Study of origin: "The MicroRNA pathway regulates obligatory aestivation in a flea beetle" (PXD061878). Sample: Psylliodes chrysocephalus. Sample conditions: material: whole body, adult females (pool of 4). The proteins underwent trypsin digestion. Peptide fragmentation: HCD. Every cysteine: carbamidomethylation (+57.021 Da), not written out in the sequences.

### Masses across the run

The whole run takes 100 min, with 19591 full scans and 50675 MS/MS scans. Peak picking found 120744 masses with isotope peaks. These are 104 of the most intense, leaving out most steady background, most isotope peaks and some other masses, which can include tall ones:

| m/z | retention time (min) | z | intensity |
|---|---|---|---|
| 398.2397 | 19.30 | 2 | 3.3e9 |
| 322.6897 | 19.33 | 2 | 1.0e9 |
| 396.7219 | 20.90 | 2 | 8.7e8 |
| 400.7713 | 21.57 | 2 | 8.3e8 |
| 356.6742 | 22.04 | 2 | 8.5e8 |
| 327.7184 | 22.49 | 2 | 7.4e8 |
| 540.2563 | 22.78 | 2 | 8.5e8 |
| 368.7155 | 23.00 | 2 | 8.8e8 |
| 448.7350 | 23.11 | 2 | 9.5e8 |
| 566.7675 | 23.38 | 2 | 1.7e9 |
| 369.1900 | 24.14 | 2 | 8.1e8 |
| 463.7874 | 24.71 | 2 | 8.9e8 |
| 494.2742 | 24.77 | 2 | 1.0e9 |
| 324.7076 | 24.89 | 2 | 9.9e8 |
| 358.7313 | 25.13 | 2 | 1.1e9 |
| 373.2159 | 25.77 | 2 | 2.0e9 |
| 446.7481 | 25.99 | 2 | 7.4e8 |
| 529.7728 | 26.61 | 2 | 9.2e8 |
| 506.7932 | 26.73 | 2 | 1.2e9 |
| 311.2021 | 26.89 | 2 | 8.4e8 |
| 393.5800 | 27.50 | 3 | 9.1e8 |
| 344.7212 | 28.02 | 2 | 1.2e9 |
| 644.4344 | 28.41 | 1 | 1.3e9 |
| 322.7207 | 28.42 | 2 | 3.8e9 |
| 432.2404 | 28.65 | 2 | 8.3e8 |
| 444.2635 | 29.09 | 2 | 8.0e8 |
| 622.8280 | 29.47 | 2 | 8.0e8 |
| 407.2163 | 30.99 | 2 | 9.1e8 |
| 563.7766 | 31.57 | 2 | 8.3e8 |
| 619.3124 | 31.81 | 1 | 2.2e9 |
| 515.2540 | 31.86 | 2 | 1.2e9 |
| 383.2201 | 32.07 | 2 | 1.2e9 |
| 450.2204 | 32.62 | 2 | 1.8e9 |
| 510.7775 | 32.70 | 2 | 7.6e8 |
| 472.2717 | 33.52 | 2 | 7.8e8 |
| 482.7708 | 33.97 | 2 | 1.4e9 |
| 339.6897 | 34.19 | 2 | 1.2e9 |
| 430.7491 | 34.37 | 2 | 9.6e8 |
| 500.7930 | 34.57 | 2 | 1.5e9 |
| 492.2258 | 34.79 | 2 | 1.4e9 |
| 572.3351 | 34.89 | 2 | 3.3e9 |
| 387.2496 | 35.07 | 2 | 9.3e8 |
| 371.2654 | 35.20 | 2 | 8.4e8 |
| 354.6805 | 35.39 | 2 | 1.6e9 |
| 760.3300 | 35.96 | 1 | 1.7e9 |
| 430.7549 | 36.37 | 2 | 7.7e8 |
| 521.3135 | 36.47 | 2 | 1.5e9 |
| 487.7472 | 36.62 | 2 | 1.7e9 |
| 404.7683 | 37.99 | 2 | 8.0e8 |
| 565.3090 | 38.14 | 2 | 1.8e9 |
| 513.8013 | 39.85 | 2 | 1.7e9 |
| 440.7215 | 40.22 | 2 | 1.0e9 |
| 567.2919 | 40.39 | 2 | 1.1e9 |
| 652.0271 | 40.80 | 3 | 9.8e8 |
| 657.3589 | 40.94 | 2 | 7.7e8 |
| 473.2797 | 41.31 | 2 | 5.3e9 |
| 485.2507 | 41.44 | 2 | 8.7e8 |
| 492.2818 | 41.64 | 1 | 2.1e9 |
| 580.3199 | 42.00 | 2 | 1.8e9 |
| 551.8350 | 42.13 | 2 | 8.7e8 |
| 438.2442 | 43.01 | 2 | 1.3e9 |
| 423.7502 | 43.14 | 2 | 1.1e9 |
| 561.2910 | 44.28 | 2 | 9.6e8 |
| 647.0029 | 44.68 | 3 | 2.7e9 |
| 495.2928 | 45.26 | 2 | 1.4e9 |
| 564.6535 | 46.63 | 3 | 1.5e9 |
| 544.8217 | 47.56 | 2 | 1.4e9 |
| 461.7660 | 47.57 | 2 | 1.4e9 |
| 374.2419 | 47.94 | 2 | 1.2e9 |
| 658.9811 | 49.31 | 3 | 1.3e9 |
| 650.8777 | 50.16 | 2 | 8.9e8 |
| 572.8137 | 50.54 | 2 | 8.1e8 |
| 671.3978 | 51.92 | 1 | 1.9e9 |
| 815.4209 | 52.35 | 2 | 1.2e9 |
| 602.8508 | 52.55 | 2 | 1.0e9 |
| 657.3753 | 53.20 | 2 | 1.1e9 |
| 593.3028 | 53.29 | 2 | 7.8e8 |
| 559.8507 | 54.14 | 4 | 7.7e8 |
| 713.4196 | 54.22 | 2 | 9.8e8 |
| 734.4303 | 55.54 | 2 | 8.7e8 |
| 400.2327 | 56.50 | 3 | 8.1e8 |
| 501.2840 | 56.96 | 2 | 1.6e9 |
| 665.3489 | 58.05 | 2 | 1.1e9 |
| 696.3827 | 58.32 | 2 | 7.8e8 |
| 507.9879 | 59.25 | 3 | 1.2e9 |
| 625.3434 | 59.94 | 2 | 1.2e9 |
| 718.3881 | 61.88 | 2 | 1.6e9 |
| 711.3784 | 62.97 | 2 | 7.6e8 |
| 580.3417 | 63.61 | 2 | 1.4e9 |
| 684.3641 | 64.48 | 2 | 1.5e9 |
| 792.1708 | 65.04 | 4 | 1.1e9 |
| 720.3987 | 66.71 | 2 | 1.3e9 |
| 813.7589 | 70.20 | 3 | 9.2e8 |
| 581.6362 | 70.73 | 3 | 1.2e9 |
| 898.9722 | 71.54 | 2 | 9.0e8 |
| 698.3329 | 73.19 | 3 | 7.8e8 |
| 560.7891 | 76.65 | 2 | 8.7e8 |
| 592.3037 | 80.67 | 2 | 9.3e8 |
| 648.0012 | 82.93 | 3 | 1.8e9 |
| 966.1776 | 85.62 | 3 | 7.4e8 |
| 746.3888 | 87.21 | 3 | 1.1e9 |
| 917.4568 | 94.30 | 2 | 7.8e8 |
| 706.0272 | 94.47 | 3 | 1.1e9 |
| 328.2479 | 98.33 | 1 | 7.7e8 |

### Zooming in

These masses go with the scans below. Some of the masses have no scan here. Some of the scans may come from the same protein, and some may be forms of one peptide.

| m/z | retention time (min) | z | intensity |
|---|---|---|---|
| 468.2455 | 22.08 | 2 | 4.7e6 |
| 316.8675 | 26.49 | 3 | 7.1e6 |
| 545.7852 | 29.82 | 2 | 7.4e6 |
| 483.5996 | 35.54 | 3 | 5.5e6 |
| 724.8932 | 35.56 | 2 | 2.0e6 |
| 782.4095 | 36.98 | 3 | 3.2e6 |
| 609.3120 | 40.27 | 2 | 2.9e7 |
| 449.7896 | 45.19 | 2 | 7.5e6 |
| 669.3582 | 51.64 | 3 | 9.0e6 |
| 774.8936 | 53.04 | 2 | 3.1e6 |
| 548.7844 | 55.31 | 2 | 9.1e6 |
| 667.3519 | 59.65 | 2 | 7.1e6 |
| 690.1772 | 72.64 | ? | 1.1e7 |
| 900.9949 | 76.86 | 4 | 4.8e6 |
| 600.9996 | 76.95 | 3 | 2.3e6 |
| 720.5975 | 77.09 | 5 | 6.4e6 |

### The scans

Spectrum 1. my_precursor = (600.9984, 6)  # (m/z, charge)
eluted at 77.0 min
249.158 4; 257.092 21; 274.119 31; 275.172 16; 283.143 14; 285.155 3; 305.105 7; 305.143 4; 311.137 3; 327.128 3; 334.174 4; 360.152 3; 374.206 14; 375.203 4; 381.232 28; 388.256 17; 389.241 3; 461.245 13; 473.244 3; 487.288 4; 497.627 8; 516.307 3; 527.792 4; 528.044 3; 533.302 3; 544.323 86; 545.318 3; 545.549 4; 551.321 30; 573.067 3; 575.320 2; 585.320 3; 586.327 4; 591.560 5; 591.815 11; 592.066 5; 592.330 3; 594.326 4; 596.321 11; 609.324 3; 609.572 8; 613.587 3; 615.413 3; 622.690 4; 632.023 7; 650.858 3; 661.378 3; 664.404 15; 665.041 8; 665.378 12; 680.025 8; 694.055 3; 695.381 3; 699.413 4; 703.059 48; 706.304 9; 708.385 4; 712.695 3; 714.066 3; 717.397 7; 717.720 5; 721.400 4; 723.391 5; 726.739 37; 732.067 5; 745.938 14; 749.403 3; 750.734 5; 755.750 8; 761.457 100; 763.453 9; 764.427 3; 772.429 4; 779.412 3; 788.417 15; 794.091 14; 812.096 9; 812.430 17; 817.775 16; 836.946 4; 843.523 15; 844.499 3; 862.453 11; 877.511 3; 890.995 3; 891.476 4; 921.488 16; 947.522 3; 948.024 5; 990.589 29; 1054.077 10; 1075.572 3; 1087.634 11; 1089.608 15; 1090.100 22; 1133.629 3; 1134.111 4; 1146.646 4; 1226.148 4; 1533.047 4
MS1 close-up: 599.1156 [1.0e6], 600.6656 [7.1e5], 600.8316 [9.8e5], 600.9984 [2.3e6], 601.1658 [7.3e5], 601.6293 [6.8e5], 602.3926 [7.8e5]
ID: WSPNDVLLHTLPLHHVHGIVNALLCPLYIGAK via the M+3 peak
Chance of being right: 0.70
Other possibilities: WSPN(deam)DVLLHTLPLHHVHGIVNALLCPLYIGAK via the M+2 peak (0.15); WSPNDVLLHTLPLHHVHGIVN(deam)ALLCPLYIGAK via the M+2 peak (0.05)
A deamidated peptide is hard to tell from a heavier isotope of the unmodified one.
Protein: Acyl-CoA synthetase family member 3, mitochondrial (PSYICH_LOCUS14897, A0A9P0GLV9)
Peak identities (best match): y3 at 275.172, y4 at 388.256, y5 at 551.321, y6 at 664.404, y7 at 761.457, y7^2+ at 381.232, y8 at 921.488, y8^2+ at 461.245, b2 at 274.119, b14^2+ at 812.430, b21^3+ at 794.091, b22^2+ at 1226.148, b22^3+ at 817.775, b19-17^2+ at 1075.572, int VNA at 285.155, int PND at 327.128, int YIG at 334.174, int PLY at 374.206

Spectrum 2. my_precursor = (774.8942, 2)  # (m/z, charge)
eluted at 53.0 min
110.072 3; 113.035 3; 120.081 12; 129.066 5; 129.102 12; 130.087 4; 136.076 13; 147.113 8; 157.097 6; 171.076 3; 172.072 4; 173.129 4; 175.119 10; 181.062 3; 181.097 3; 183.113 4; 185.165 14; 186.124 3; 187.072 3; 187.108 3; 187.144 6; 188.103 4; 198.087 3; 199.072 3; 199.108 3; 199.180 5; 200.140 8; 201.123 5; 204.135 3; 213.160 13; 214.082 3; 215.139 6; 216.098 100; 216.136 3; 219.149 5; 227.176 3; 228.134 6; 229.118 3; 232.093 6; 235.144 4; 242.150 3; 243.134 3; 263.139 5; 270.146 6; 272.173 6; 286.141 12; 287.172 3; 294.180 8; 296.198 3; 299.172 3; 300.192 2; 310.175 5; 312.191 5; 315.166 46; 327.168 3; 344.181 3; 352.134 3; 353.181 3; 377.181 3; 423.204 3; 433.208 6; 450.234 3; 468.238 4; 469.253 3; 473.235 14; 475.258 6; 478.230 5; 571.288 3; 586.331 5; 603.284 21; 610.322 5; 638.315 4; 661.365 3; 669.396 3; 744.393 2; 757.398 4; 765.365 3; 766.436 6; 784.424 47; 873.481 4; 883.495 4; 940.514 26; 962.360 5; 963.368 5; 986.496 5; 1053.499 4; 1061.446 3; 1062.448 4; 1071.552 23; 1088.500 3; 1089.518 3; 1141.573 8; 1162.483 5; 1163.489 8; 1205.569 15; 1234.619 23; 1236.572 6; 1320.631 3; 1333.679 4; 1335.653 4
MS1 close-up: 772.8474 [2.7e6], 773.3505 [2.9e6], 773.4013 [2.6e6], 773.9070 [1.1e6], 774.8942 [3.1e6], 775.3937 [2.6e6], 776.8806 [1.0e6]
ID: TNVYMGVPTIYYK
Chance of being right: 0.99
Other possibilities: n/a
Protein: Acyl-CoA synthetase family member 3, mitochondrial (PSYICH_LOCUS14897, A0A9P0GLV9)
Peak identities: y1 at 147.113, y2 at 310.175, y3 at 473.235, y4 at 586.331, y6 at 784.424, y7 at 883.495, y8 at 940.514, y9 at 1071.552, y10 at 1234.619, y11 at 1333.679, b2 at 216.098, b3 at 315.166, b4 at 478.230, b7 at 765.365, y1-18 at 129.102, y1-17 at 130.087, b2-18 at 198.087, b2-17 at 199.072, a2 at 188.103, a3 at 287.172, a4 at 450.234, int GV at 157.097, int PT-18 at 181.097, int TI-28 at 187.144, int PT at 199.108, int TI at 215.139, int VY-28 at 235.144, int VY at 263.139, int PTI-18 at 294.180, int PTI at 312.191, int YMG at 352.134, int NVY at 377.181, int PTIY at 475.258, int PTIYY at 638.315, Imm-Y at 136.076

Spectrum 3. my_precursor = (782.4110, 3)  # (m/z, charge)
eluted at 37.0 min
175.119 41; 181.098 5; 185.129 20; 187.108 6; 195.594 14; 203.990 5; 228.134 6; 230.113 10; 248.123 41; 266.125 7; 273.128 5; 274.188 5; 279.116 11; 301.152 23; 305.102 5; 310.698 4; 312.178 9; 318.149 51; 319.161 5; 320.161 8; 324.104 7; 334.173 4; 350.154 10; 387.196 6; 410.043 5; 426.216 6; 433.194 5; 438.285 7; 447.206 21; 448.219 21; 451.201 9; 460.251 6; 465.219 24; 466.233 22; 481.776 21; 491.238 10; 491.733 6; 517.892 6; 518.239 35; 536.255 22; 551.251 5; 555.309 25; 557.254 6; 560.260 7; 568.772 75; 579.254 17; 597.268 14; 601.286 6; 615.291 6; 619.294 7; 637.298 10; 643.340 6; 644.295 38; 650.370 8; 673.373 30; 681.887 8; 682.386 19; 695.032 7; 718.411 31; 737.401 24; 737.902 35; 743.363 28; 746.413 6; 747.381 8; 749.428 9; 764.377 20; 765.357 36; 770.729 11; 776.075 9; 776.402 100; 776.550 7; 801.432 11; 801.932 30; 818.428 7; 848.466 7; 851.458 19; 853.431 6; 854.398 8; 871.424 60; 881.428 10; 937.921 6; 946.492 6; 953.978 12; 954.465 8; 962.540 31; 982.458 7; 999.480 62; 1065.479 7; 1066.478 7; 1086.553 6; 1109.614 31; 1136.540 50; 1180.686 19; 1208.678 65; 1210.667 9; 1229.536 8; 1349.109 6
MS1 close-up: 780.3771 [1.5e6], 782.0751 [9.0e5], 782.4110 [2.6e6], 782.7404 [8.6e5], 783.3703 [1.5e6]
ID: no reliable match

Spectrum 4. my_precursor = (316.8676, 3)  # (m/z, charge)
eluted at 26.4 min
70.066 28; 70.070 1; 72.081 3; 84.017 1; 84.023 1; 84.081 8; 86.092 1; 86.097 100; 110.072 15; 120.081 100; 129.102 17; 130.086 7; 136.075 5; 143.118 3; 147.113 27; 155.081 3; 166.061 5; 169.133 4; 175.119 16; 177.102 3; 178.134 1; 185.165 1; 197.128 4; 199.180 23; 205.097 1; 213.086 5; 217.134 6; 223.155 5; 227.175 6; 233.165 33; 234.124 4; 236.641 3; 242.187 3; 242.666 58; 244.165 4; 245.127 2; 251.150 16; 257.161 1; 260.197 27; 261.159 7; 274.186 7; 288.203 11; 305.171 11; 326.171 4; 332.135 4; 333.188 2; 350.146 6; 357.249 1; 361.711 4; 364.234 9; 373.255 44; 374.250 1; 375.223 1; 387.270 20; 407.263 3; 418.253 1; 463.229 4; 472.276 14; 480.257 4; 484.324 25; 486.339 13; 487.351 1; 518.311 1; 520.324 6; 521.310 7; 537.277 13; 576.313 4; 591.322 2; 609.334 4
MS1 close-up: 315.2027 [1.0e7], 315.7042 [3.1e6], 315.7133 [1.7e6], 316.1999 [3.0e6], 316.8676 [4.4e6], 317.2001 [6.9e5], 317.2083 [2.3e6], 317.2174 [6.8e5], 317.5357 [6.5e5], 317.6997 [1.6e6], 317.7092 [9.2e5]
ID: LLLHPDIK
Chance of being right: 0.99
Other possibilities: n/a
Protein: Acyl-CoA synthetase family member 3, mitochondrial (PSYICH_LOCUS14897, A0A9P0GLV9)
Peak identities: y1 at 147.113, y2 at 260.197, y3 at 375.223, y4 at 472.276, y4^2+ at 236.641, y5 at 609.334, y5^2+ at 305.171, y6^2+ at 361.711, y7^2+ at 418.253, b2 at 227.175, y1-18 at 129.102, y1-17 at 130.086, y2-18 at 242.187, y5-18 at 591.322, a2 at 199.180, int PDI at 326.171, int HPD at 350.146, int LLH at 364.234, int LHPD at 463.229, Imm-P at 70.066, Imm-K-17 at 84.081, Imm-L/I at 86.097, Imm-H at 110.072

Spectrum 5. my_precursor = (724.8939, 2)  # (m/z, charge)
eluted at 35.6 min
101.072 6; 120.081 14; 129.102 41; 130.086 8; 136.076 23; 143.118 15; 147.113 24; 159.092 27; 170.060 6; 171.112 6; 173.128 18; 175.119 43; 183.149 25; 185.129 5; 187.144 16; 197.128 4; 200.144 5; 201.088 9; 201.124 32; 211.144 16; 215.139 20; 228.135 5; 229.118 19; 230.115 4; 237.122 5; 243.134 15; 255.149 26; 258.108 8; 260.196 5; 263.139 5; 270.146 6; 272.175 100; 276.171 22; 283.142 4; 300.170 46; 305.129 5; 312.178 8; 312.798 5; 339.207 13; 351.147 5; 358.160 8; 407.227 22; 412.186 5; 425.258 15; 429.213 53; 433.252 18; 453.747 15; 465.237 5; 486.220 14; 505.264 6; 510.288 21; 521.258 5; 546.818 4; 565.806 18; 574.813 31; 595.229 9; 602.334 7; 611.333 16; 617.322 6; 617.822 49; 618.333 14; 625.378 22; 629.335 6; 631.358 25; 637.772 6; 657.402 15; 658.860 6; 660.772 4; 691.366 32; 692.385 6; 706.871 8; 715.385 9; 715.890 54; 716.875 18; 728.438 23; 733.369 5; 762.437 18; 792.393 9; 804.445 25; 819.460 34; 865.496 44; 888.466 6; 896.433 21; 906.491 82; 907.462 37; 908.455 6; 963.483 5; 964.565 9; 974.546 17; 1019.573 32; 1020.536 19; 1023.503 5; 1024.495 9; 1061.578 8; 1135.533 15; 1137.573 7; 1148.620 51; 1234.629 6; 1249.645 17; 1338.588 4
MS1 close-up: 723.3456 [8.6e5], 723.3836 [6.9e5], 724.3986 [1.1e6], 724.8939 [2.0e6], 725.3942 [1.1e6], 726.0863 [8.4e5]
ID: WLEISGHSLLHR via the M+1 peak
Chance of being right: 0.99
Other possibilities: n/a
Protein: Acyl-CoA synthetase family member 3, mitochondrial (PSYICH_LOCUS14897, A0A9P0GLV9)
Peak identities: y1 at 175.119, y2 at 312.178, y3 at 425.258, y5 at 625.378, y6 at 762.437, y7 at 819.460, y8 at 906.491, y8^2+ at 453.747, y9 at 1019.573, y9^2+ at 510.288, y10 at 1148.620, y10^2+ at 574.813, y11^2+ at 631.358, b2 at 300.170, b3 at 429.213, b5 at 629.335, y10-18^2+ at 565.806, a2 at 272.175, parent-18^2+ at 715.385, parent-17^2+ at 715.890, int IS-28 at 173.128, int IS at 201.124, int LE-28 at 215.139, int LE at 243.134, Imm-W at 159.092

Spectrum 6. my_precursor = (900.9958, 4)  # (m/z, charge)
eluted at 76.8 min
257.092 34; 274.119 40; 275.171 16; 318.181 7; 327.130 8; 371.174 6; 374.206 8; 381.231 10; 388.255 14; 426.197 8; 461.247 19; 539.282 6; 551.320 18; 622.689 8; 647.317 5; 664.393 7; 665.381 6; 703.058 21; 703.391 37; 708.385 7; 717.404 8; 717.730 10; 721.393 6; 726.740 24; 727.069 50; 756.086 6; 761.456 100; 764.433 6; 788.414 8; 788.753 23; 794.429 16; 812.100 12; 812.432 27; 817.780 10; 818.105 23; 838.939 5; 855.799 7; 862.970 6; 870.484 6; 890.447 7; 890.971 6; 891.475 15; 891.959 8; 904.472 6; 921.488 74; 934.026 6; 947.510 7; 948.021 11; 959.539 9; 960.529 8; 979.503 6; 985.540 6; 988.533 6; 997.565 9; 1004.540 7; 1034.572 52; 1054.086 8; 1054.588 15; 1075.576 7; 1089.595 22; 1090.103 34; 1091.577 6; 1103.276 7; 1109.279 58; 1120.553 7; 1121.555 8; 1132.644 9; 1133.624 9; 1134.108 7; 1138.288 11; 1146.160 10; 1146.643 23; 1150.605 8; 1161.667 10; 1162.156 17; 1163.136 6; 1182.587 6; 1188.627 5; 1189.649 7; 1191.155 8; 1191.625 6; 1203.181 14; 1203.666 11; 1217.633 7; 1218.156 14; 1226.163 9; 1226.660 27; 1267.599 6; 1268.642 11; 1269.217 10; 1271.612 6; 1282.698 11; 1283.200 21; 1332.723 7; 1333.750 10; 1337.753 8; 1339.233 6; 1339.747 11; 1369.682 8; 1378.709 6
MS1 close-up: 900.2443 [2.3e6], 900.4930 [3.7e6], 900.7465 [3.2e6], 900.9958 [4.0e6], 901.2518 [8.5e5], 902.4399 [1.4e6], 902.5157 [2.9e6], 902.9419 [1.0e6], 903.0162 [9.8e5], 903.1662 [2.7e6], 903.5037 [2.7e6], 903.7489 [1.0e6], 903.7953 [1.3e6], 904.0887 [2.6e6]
ID: WSPNDVLLHTLPLHHVHGIVNALLCPLYIGAK via the M+3 peak
Chance of being right: 0.55
Other possibilities: WSPNDVLLHTLPLHHVHGIVN(deam)ALLCPLYIGAK via the M+2 peak (0.35)
A deamidated peptide is hard to tell from a heavier isotope of the unmodified one.
Protein: Acyl-CoA synthetase family member 3, mitochondrial (PSYICH_LOCUS14897, A0A9P0GLV9)
Peak identities (best match): y3 at 275.171, y4 at 388.255, y5 at 551.320, y6 at 664.393, y7 at 761.456, y7^2+ at 381.231, y8 at 921.488, y8^2+ at 461.247, y9 at 1034.572, y12 at 1332.723, y21^2+ at 1161.667, b2 at 274.119, b3 at 371.174, b14^2+ at 812.432, b20^2+ at 1133.624, b20^3+ at 756.086, b22^2+ at 1226.163, b22^3+ at 817.780, b23^2+ at 1282.698, b24^2+ at 1339.233, y8-17 at 904.472, y14-17^2+ at 764.433, b19-17^2+ at 1075.576, b22-17^2+ at 1217.633, int PND at 327.130, int PLY at 374.206, int PNDV at 426.197, int PNDVL at 539.282, int PLHHVH at 721.393, b22^2+ 13C at 1226.660, b23^2+ 13C at 1283.200

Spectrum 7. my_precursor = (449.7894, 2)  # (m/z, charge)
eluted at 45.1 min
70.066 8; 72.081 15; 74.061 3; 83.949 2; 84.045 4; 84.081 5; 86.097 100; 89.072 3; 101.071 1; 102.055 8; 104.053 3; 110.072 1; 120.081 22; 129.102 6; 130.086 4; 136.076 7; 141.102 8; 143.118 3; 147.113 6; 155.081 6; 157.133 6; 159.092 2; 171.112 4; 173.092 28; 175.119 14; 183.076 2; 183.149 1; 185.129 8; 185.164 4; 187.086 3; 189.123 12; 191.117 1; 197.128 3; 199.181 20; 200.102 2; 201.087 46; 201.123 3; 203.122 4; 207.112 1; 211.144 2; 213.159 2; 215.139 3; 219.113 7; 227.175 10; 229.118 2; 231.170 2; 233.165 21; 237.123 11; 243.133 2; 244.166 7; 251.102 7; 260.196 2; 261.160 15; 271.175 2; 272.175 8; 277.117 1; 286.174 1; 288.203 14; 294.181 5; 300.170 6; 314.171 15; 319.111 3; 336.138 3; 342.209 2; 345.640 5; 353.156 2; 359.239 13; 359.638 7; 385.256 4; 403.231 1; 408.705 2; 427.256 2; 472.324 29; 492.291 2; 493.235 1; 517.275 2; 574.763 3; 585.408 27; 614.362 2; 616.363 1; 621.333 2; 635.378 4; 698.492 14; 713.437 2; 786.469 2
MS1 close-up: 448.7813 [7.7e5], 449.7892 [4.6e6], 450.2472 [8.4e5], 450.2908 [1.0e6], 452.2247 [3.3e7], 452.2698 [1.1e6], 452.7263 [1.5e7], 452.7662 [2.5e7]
ID: AEILIALR
Chance of being right: 0.99
Other possibilities: n/a
Protein: Beta-catenin-interacting ICAT domain-containing protein (PSYICH_LOCUS8510, A0A9P0GGE0)
Peak identities: y1 at 175.119, y2 at 288.203, y3 at 359.239, y4 at 472.324, y5 at 585.408, y6 at 698.492, b2 at 201.087, b3 at 314.171, b4 at 427.256, y2-17 at 271.175, y3-17 at 342.209, b2-18 at 183.076, a2 at 173.092, a3 at 286.174, int IA-28 at 157.133, int IA at 185.129, int IL-28 at 199.181, int EI-28 at 215.139, int IL at 227.175, int EI at 243.133, Imm-E-18 at 84.045, Imm-L/I at 86.097, Imm-E at 102.055

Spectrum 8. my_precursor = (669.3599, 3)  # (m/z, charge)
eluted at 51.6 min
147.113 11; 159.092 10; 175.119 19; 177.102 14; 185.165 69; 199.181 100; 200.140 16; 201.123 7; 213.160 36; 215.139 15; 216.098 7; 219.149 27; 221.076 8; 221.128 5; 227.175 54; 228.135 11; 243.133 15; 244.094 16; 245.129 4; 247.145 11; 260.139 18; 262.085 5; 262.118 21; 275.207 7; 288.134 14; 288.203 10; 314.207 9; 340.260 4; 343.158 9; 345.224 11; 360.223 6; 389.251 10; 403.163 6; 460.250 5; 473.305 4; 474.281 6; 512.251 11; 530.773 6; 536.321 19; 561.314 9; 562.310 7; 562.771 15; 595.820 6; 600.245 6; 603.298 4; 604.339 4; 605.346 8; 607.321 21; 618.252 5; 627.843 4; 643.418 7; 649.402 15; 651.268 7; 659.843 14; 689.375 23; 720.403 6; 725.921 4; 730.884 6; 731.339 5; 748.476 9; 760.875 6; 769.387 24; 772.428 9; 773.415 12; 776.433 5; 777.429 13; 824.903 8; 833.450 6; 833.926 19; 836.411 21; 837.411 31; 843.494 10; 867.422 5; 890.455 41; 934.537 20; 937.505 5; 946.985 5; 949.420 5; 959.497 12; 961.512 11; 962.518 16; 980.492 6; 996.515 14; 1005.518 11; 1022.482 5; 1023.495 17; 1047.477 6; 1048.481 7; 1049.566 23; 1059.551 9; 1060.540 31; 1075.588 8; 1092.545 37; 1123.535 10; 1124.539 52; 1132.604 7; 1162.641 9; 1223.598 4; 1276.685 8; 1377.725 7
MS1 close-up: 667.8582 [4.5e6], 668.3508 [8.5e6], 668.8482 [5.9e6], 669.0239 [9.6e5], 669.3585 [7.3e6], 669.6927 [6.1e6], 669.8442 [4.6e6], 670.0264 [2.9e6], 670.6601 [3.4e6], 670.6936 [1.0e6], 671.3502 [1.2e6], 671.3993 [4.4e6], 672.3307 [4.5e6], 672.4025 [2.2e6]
ID: IILECTNLDGEVIFNKK
Chance of being right: 0.99
Other possibilities: n/a
Protein: Acyl-CoA synthetase family member 3, mitochondrial (PSYICH_LOCUS14897, A0A9P0GLV9)
Peak identities: y1 at 147.113, y2 at 275.207, y3 at 389.251, y4 at 536.321, y5 at 649.402, y6 at 748.476, y8 at 934.537, y9 at 1049.566, y10 at 1162.641, y11 at 1276.685, y12 at 1377.725, y12^2+ at 689.375, y13^2+ at 769.387, y15^2+ at 890.455, y16^2+ at 946.985, b2 at 227.175, b3 at 340.260, y13-17^2+ at 760.875, y14-18^2+ at 824.903, a2 at 199.181, int NLD at 343.158, int LEC at 403.163
Another precursor seems to contribute: IVTWM(ox)QSWIR, 2+, precursor 668.35. Ions: y1 at 175.119, b2 at 213.160, y2 at 288.203, b3 at 314.207, y3 at 474.281, y4 at 561.314, y6 at 836.411, y7 at 1022.482, y8 at 1123.535

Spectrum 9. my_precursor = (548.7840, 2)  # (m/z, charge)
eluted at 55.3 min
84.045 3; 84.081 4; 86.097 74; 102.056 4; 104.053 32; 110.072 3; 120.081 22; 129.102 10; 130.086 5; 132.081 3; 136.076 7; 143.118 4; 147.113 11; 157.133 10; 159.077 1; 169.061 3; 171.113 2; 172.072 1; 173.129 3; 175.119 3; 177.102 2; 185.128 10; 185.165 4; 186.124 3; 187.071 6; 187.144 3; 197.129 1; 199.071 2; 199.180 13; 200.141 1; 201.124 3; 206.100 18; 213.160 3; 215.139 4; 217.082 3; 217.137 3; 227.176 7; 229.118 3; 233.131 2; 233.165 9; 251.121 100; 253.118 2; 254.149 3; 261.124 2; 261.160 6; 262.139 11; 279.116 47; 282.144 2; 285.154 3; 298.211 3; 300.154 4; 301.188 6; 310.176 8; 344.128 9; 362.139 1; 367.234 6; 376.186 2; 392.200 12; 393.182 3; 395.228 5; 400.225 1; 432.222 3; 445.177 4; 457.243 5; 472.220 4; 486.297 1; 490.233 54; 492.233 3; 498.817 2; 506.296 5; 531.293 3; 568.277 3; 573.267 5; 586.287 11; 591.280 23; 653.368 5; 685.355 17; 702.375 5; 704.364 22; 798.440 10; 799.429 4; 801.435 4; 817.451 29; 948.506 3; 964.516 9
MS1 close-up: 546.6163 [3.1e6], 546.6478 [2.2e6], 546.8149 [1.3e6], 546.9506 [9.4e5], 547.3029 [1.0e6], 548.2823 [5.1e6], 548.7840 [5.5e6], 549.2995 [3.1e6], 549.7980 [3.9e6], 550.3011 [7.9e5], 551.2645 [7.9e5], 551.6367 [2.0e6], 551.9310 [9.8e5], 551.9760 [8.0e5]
ID: MFLLTPMDK via the M+1 peak
Chance of being right: 0.99
Other possibilities: n/a
Protein: Prefoldin subunit 1 (PSYICH_LOCUS8897, A0A9P0GGB2)
Peak identities: y1 at 147.113, y2 at 262.139, y3 at 393.182, y4 at 490.233, y5 at 591.280, y6 at 704.364, y7 at 817.451, y8 at 964.516, b2 at 279.116, b3 at 392.200, y1-18 at 129.102, y1-17 at 130.086, y4-18 at 472.220, y5-18 at 573.267, y7-18^2+ at 400.225, a2 at 251.121, int LT-28 at 187.144, int LT-18 at 197.129, int LL-28 at 199.180, int LT at 215.139, int LL at 227.176, int FL-28 at 233.165, int FL at 261.160, int PMD at 344.128, int TPMD at 445.177, Imm-K-17 at 84.081, Imm-L/I at 86.097, Imm-M at 104.053, Imm-F at 120.081

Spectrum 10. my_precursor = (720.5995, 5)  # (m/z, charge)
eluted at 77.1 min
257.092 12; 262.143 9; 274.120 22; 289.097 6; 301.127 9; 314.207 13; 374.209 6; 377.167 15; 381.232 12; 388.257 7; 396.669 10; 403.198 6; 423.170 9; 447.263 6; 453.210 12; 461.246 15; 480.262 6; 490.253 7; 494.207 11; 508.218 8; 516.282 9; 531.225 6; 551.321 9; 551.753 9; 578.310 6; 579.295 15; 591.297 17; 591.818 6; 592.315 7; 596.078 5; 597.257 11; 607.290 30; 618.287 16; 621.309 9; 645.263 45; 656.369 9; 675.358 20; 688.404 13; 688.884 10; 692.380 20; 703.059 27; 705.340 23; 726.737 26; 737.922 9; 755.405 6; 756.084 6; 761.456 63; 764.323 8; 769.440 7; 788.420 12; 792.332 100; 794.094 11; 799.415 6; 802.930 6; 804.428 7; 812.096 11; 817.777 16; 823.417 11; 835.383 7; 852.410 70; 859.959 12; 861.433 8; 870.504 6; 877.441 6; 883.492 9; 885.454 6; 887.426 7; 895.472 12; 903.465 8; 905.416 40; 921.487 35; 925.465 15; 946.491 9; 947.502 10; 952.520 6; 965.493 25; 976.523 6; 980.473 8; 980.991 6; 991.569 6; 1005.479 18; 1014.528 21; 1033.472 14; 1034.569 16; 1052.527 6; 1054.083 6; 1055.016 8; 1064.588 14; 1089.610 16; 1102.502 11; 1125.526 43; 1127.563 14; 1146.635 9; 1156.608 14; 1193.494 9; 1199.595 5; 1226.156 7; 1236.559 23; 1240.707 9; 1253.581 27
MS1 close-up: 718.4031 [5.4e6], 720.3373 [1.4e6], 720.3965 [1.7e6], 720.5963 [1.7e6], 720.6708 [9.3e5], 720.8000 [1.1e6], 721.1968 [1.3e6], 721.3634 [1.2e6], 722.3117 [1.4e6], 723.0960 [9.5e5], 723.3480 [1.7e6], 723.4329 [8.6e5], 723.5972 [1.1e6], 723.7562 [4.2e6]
ID: WSPNDVLLHTLPLHHVHGIVNALLCPLYIGAK via the M+1 peak
Chance of being right: 0.90
Other possibilities: n/a
Protein: Acyl-CoA synthetase family member 3, mitochondrial (PSYICH_LOCUS14897, A0A9P0GLV9)
Peak identities: y4 at 388.257, y5 at 551.321, y7 at 761.456, y7^2+ at 381.232, y8 at 921.487, y8^2+ at 461.246, y9 at 1034.569, b2 at 274.120, b8 at 925.465, b20^3+ at 756.084, b21^3+ at 794.094, b22^2+ at 1226.156, b22^3+ at 817.777, b25^3+ at 946.491

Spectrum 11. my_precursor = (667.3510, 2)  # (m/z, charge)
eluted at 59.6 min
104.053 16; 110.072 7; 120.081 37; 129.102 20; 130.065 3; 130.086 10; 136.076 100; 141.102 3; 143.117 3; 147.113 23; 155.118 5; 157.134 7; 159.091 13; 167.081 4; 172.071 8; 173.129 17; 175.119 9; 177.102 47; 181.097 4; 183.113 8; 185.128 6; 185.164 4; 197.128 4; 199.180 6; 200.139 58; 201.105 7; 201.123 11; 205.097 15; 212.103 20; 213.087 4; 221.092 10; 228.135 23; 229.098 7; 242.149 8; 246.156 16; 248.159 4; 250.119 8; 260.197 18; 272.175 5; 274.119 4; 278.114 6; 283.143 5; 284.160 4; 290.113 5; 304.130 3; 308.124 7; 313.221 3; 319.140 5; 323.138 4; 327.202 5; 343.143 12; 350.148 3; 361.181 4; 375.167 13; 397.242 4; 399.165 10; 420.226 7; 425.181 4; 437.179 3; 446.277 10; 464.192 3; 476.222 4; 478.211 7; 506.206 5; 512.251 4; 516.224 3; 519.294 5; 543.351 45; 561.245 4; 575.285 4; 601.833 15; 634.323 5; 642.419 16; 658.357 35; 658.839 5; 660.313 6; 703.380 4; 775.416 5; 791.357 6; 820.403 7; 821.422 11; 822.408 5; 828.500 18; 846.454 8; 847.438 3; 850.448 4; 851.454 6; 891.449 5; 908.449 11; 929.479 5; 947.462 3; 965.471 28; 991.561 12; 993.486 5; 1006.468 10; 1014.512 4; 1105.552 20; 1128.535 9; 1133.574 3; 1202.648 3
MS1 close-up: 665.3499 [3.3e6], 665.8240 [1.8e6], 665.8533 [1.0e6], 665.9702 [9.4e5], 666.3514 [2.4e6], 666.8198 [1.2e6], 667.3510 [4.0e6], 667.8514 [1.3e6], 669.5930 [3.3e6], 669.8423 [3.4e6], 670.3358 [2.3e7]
ID: MPNYWVPSVLK
Chance of being right: 0.99
Other possibilities: n/a
Protein: Acyl-CoA synthetase family member 3, mitochondrial (PSYICH_LOCUS14897, A0A9P0GLV9)
Peak identities: y1 at 147.113, y2 at 260.197, y5 at 543.351, y5^2+ at 272.175, y6 at 642.419, y7 at 828.500, y8 at 991.561, y10 at 1202.648, y10^2+ at 601.833, b2 at 229.098, b3 at 343.143, b4 at 506.206, b6 at 791.357, y1-18 at 129.102, y1-17 at 130.086, a2 at 201.105, a4 at 478.211, parent-17^2+ at 658.839, int VPS at 284.160, int PNY at 375.167, int PSVL at 397.242, int NYW at 464.192, int PNYW at 561.245, int PNYWV at 660.313, Imm-M at 104.053, Imm-Y at 136.076, Imm-W at 159.091

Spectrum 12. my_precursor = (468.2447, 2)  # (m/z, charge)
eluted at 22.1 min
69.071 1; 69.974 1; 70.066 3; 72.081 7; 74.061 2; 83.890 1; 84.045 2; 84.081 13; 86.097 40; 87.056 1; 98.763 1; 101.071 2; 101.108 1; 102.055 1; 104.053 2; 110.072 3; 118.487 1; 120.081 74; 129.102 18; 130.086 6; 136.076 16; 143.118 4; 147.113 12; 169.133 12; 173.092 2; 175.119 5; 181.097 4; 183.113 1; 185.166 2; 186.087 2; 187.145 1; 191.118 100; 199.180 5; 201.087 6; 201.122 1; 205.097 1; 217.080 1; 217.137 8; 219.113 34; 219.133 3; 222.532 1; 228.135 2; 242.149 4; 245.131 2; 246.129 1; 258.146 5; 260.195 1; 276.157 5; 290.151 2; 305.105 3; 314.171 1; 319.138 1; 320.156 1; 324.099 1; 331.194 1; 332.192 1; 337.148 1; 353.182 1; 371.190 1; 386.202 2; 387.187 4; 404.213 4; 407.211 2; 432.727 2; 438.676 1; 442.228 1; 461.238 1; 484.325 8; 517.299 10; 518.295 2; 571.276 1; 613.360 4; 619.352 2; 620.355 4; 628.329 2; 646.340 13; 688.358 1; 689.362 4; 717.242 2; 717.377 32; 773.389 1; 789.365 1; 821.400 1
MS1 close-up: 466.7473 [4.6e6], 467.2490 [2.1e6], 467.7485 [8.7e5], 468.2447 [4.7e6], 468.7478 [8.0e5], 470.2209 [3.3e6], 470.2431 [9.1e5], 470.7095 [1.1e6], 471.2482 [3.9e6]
ID: AFAELQEK
Chance of being right: 0.99
Other possibilities: n/a
Protein: Prefoldin subunit 1 (PSYICH_LOCUS8897, A0A9P0GGB2)
Peak identities: y1 at 147.113, y2 at 276.157, y3 at 404.213, y4 at 517.299, y5 at 646.340, y6 at 717.377, y7^2+ at 432.727, b2 at 219.113, b3 at 290.151, y1-18 at 129.102, y1-17 at 130.086, y2-18 at 258.146, y3-18 at 386.202, y3-17 at 387.187, y5-18 at 628.329, a2 at 191.118, int AE-28 at 173.092, int AE at 201.087, int LQ at 242.149, int AEL at 314.171, int ELQ-18 at 353.182, int ELQ at 371.190, int AELQ at 442.228, int FAEL at 461.238, Imm-E-18 at 84.045, Imm-K-17 at 84.081, Imm-L/I at 86.097, Imm-Q at 101.071, Imm-K at 101.108, Imm-E at 102.055, Imm-F at 120.081

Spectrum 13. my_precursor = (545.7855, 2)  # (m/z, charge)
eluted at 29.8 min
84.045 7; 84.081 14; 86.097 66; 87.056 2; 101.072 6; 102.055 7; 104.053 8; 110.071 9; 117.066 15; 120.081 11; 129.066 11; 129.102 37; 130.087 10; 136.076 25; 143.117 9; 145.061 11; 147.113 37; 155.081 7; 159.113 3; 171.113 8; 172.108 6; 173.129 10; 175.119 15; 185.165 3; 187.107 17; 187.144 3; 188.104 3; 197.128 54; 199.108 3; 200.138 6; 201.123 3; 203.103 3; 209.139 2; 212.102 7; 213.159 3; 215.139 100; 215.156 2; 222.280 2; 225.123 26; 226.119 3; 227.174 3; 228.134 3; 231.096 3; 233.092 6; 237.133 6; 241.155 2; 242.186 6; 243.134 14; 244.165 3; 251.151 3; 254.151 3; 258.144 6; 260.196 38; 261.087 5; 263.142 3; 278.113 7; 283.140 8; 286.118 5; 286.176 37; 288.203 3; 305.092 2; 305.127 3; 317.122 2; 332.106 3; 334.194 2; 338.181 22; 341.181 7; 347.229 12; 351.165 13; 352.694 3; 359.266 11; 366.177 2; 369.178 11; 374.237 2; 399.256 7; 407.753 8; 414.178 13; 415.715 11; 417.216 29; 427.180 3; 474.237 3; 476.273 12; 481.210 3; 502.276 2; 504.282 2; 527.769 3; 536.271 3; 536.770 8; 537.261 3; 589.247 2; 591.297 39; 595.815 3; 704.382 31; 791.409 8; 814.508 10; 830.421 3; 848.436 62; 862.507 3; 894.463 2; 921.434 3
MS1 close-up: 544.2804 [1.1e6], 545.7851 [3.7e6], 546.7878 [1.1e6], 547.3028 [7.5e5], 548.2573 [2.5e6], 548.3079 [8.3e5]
ID: EIGSLDESIK
Chance of being right: 0.99
Other possibilities: n/a
Protein: Prefoldin subunit 1 (PSYICH_LOCUS8897, A0A9P0GGB2)
Peak identities: y1 at 147.113, y2 at 260.196, y3 at 347.229, y4 at 476.273, y5 at 591.297, y6 at 704.382, y6^2+ at 352.694, y7 at 791.409, y8 at 848.436, b2 at 243.134, y1-18 at 129.102, y1-17 at 130.087, y2-18 at 242.186, y8-18 at 830.421, y8-18^2+ at 415.715, b2-18 at 225.123, b4-18 at 369.178, a1 at 102.055, a2 at 215.139, int GS-28 at 117.066, int IG-28 at 143.117, int GS at 145.061, int IG at 171.113, int SL-28 at 173.129, int SL at 201.123, int IGS at 258.144, int DES at 332.106, Imm-E-18 at 84.045, Imm-K-17 at 84.081, Imm-L/I at 86.097

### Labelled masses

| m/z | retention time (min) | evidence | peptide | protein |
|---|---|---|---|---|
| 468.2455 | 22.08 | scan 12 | AFAELQEK | Prefoldin subunit 1 (A0A9P0GGB2) |
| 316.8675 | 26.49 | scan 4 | LLLHPDIK | Acyl-CoA synthetase family member 3, mitochondrial (A0A9P0GLV9) |
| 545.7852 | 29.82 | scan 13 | EIGSLDESIK | Prefoldin subunit 1 (A0A9P0GGB2) |
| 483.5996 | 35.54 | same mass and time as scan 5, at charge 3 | WLEISGHSLLHR via the M+1 peak | Acyl-CoA synthetase family member 3, mitochondrial (A0A9P0GLV9) |
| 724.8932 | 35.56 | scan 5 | WLEISGHSLLHR via the M+1 peak | Acyl-CoA synthetase family member 3, mitochondrial (A0A9P0GLV9) |
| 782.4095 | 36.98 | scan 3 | unknown | - |
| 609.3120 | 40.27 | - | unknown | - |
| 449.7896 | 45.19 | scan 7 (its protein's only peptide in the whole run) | AEILIALR | Beta-catenin-interacting ICAT domain-containing protein (A0A9P0GGE0) (rests on one peptide) |
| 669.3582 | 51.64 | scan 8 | IILECTNLDGEVIFNKK | Acyl-CoA synthetase family member 3, mitochondrial (A0A9P0GLV9) |
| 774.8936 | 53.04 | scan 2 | TNVYMGVPTIYYK | Acyl-CoA synthetase family member 3, mitochondrial (A0A9P0GLV9) |
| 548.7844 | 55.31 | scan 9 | MFLLTPMDK via the M+1 peak | Prefoldin subunit 1 (A0A9P0GGB2) |
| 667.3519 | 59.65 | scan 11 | MPNYWVPSVLK | Acyl-CoA synthetase family member 3, mitochondrial (A0A9P0GLV9) |
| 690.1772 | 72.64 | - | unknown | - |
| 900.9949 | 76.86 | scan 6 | WSPNDVLLHTLPLHHVHGIVNALLCPLYIGAK via the M+3 peak (uncertain) | Acyl-CoA synthetase family member 3, mitochondrial (A0A9P0GLV9) |
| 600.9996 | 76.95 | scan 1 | WSPNDVLLHTLPLHHVHGIVNALLCPLYIGAK via the M+3 peak (uncertain) | Acyl-CoA synthetase family member 3, mitochondrial (A0A9P0GLV9) |
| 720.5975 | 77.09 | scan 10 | WSPNDVLLHTLPLHHVHGIVNALLCPLYIGAK via the M+1 peak | Acyl-CoA synthetase family member 3, mitochondrial (A0A9P0GLV9) |

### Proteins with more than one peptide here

- Scans 1, 2, 4, 5, 6, 8, 10 and 11: 6 peptides of Acyl-CoA synthetase family member 3, mitochondrial (PSYICH_LOCUS14897, A0A9P0GLV9). These scans cover residues 226-257, 285-297, 342-353, 399-415, 496-503 and 544-554 of its 577 residues.
- Scans 9, 12 and 13: 3 peptides of Prefoldin subunit 1 (PSYICH_LOCUS8897, A0A9P0GGB2). These scans cover residues 11-18, 49-58 and 66-74 of its 121 residues.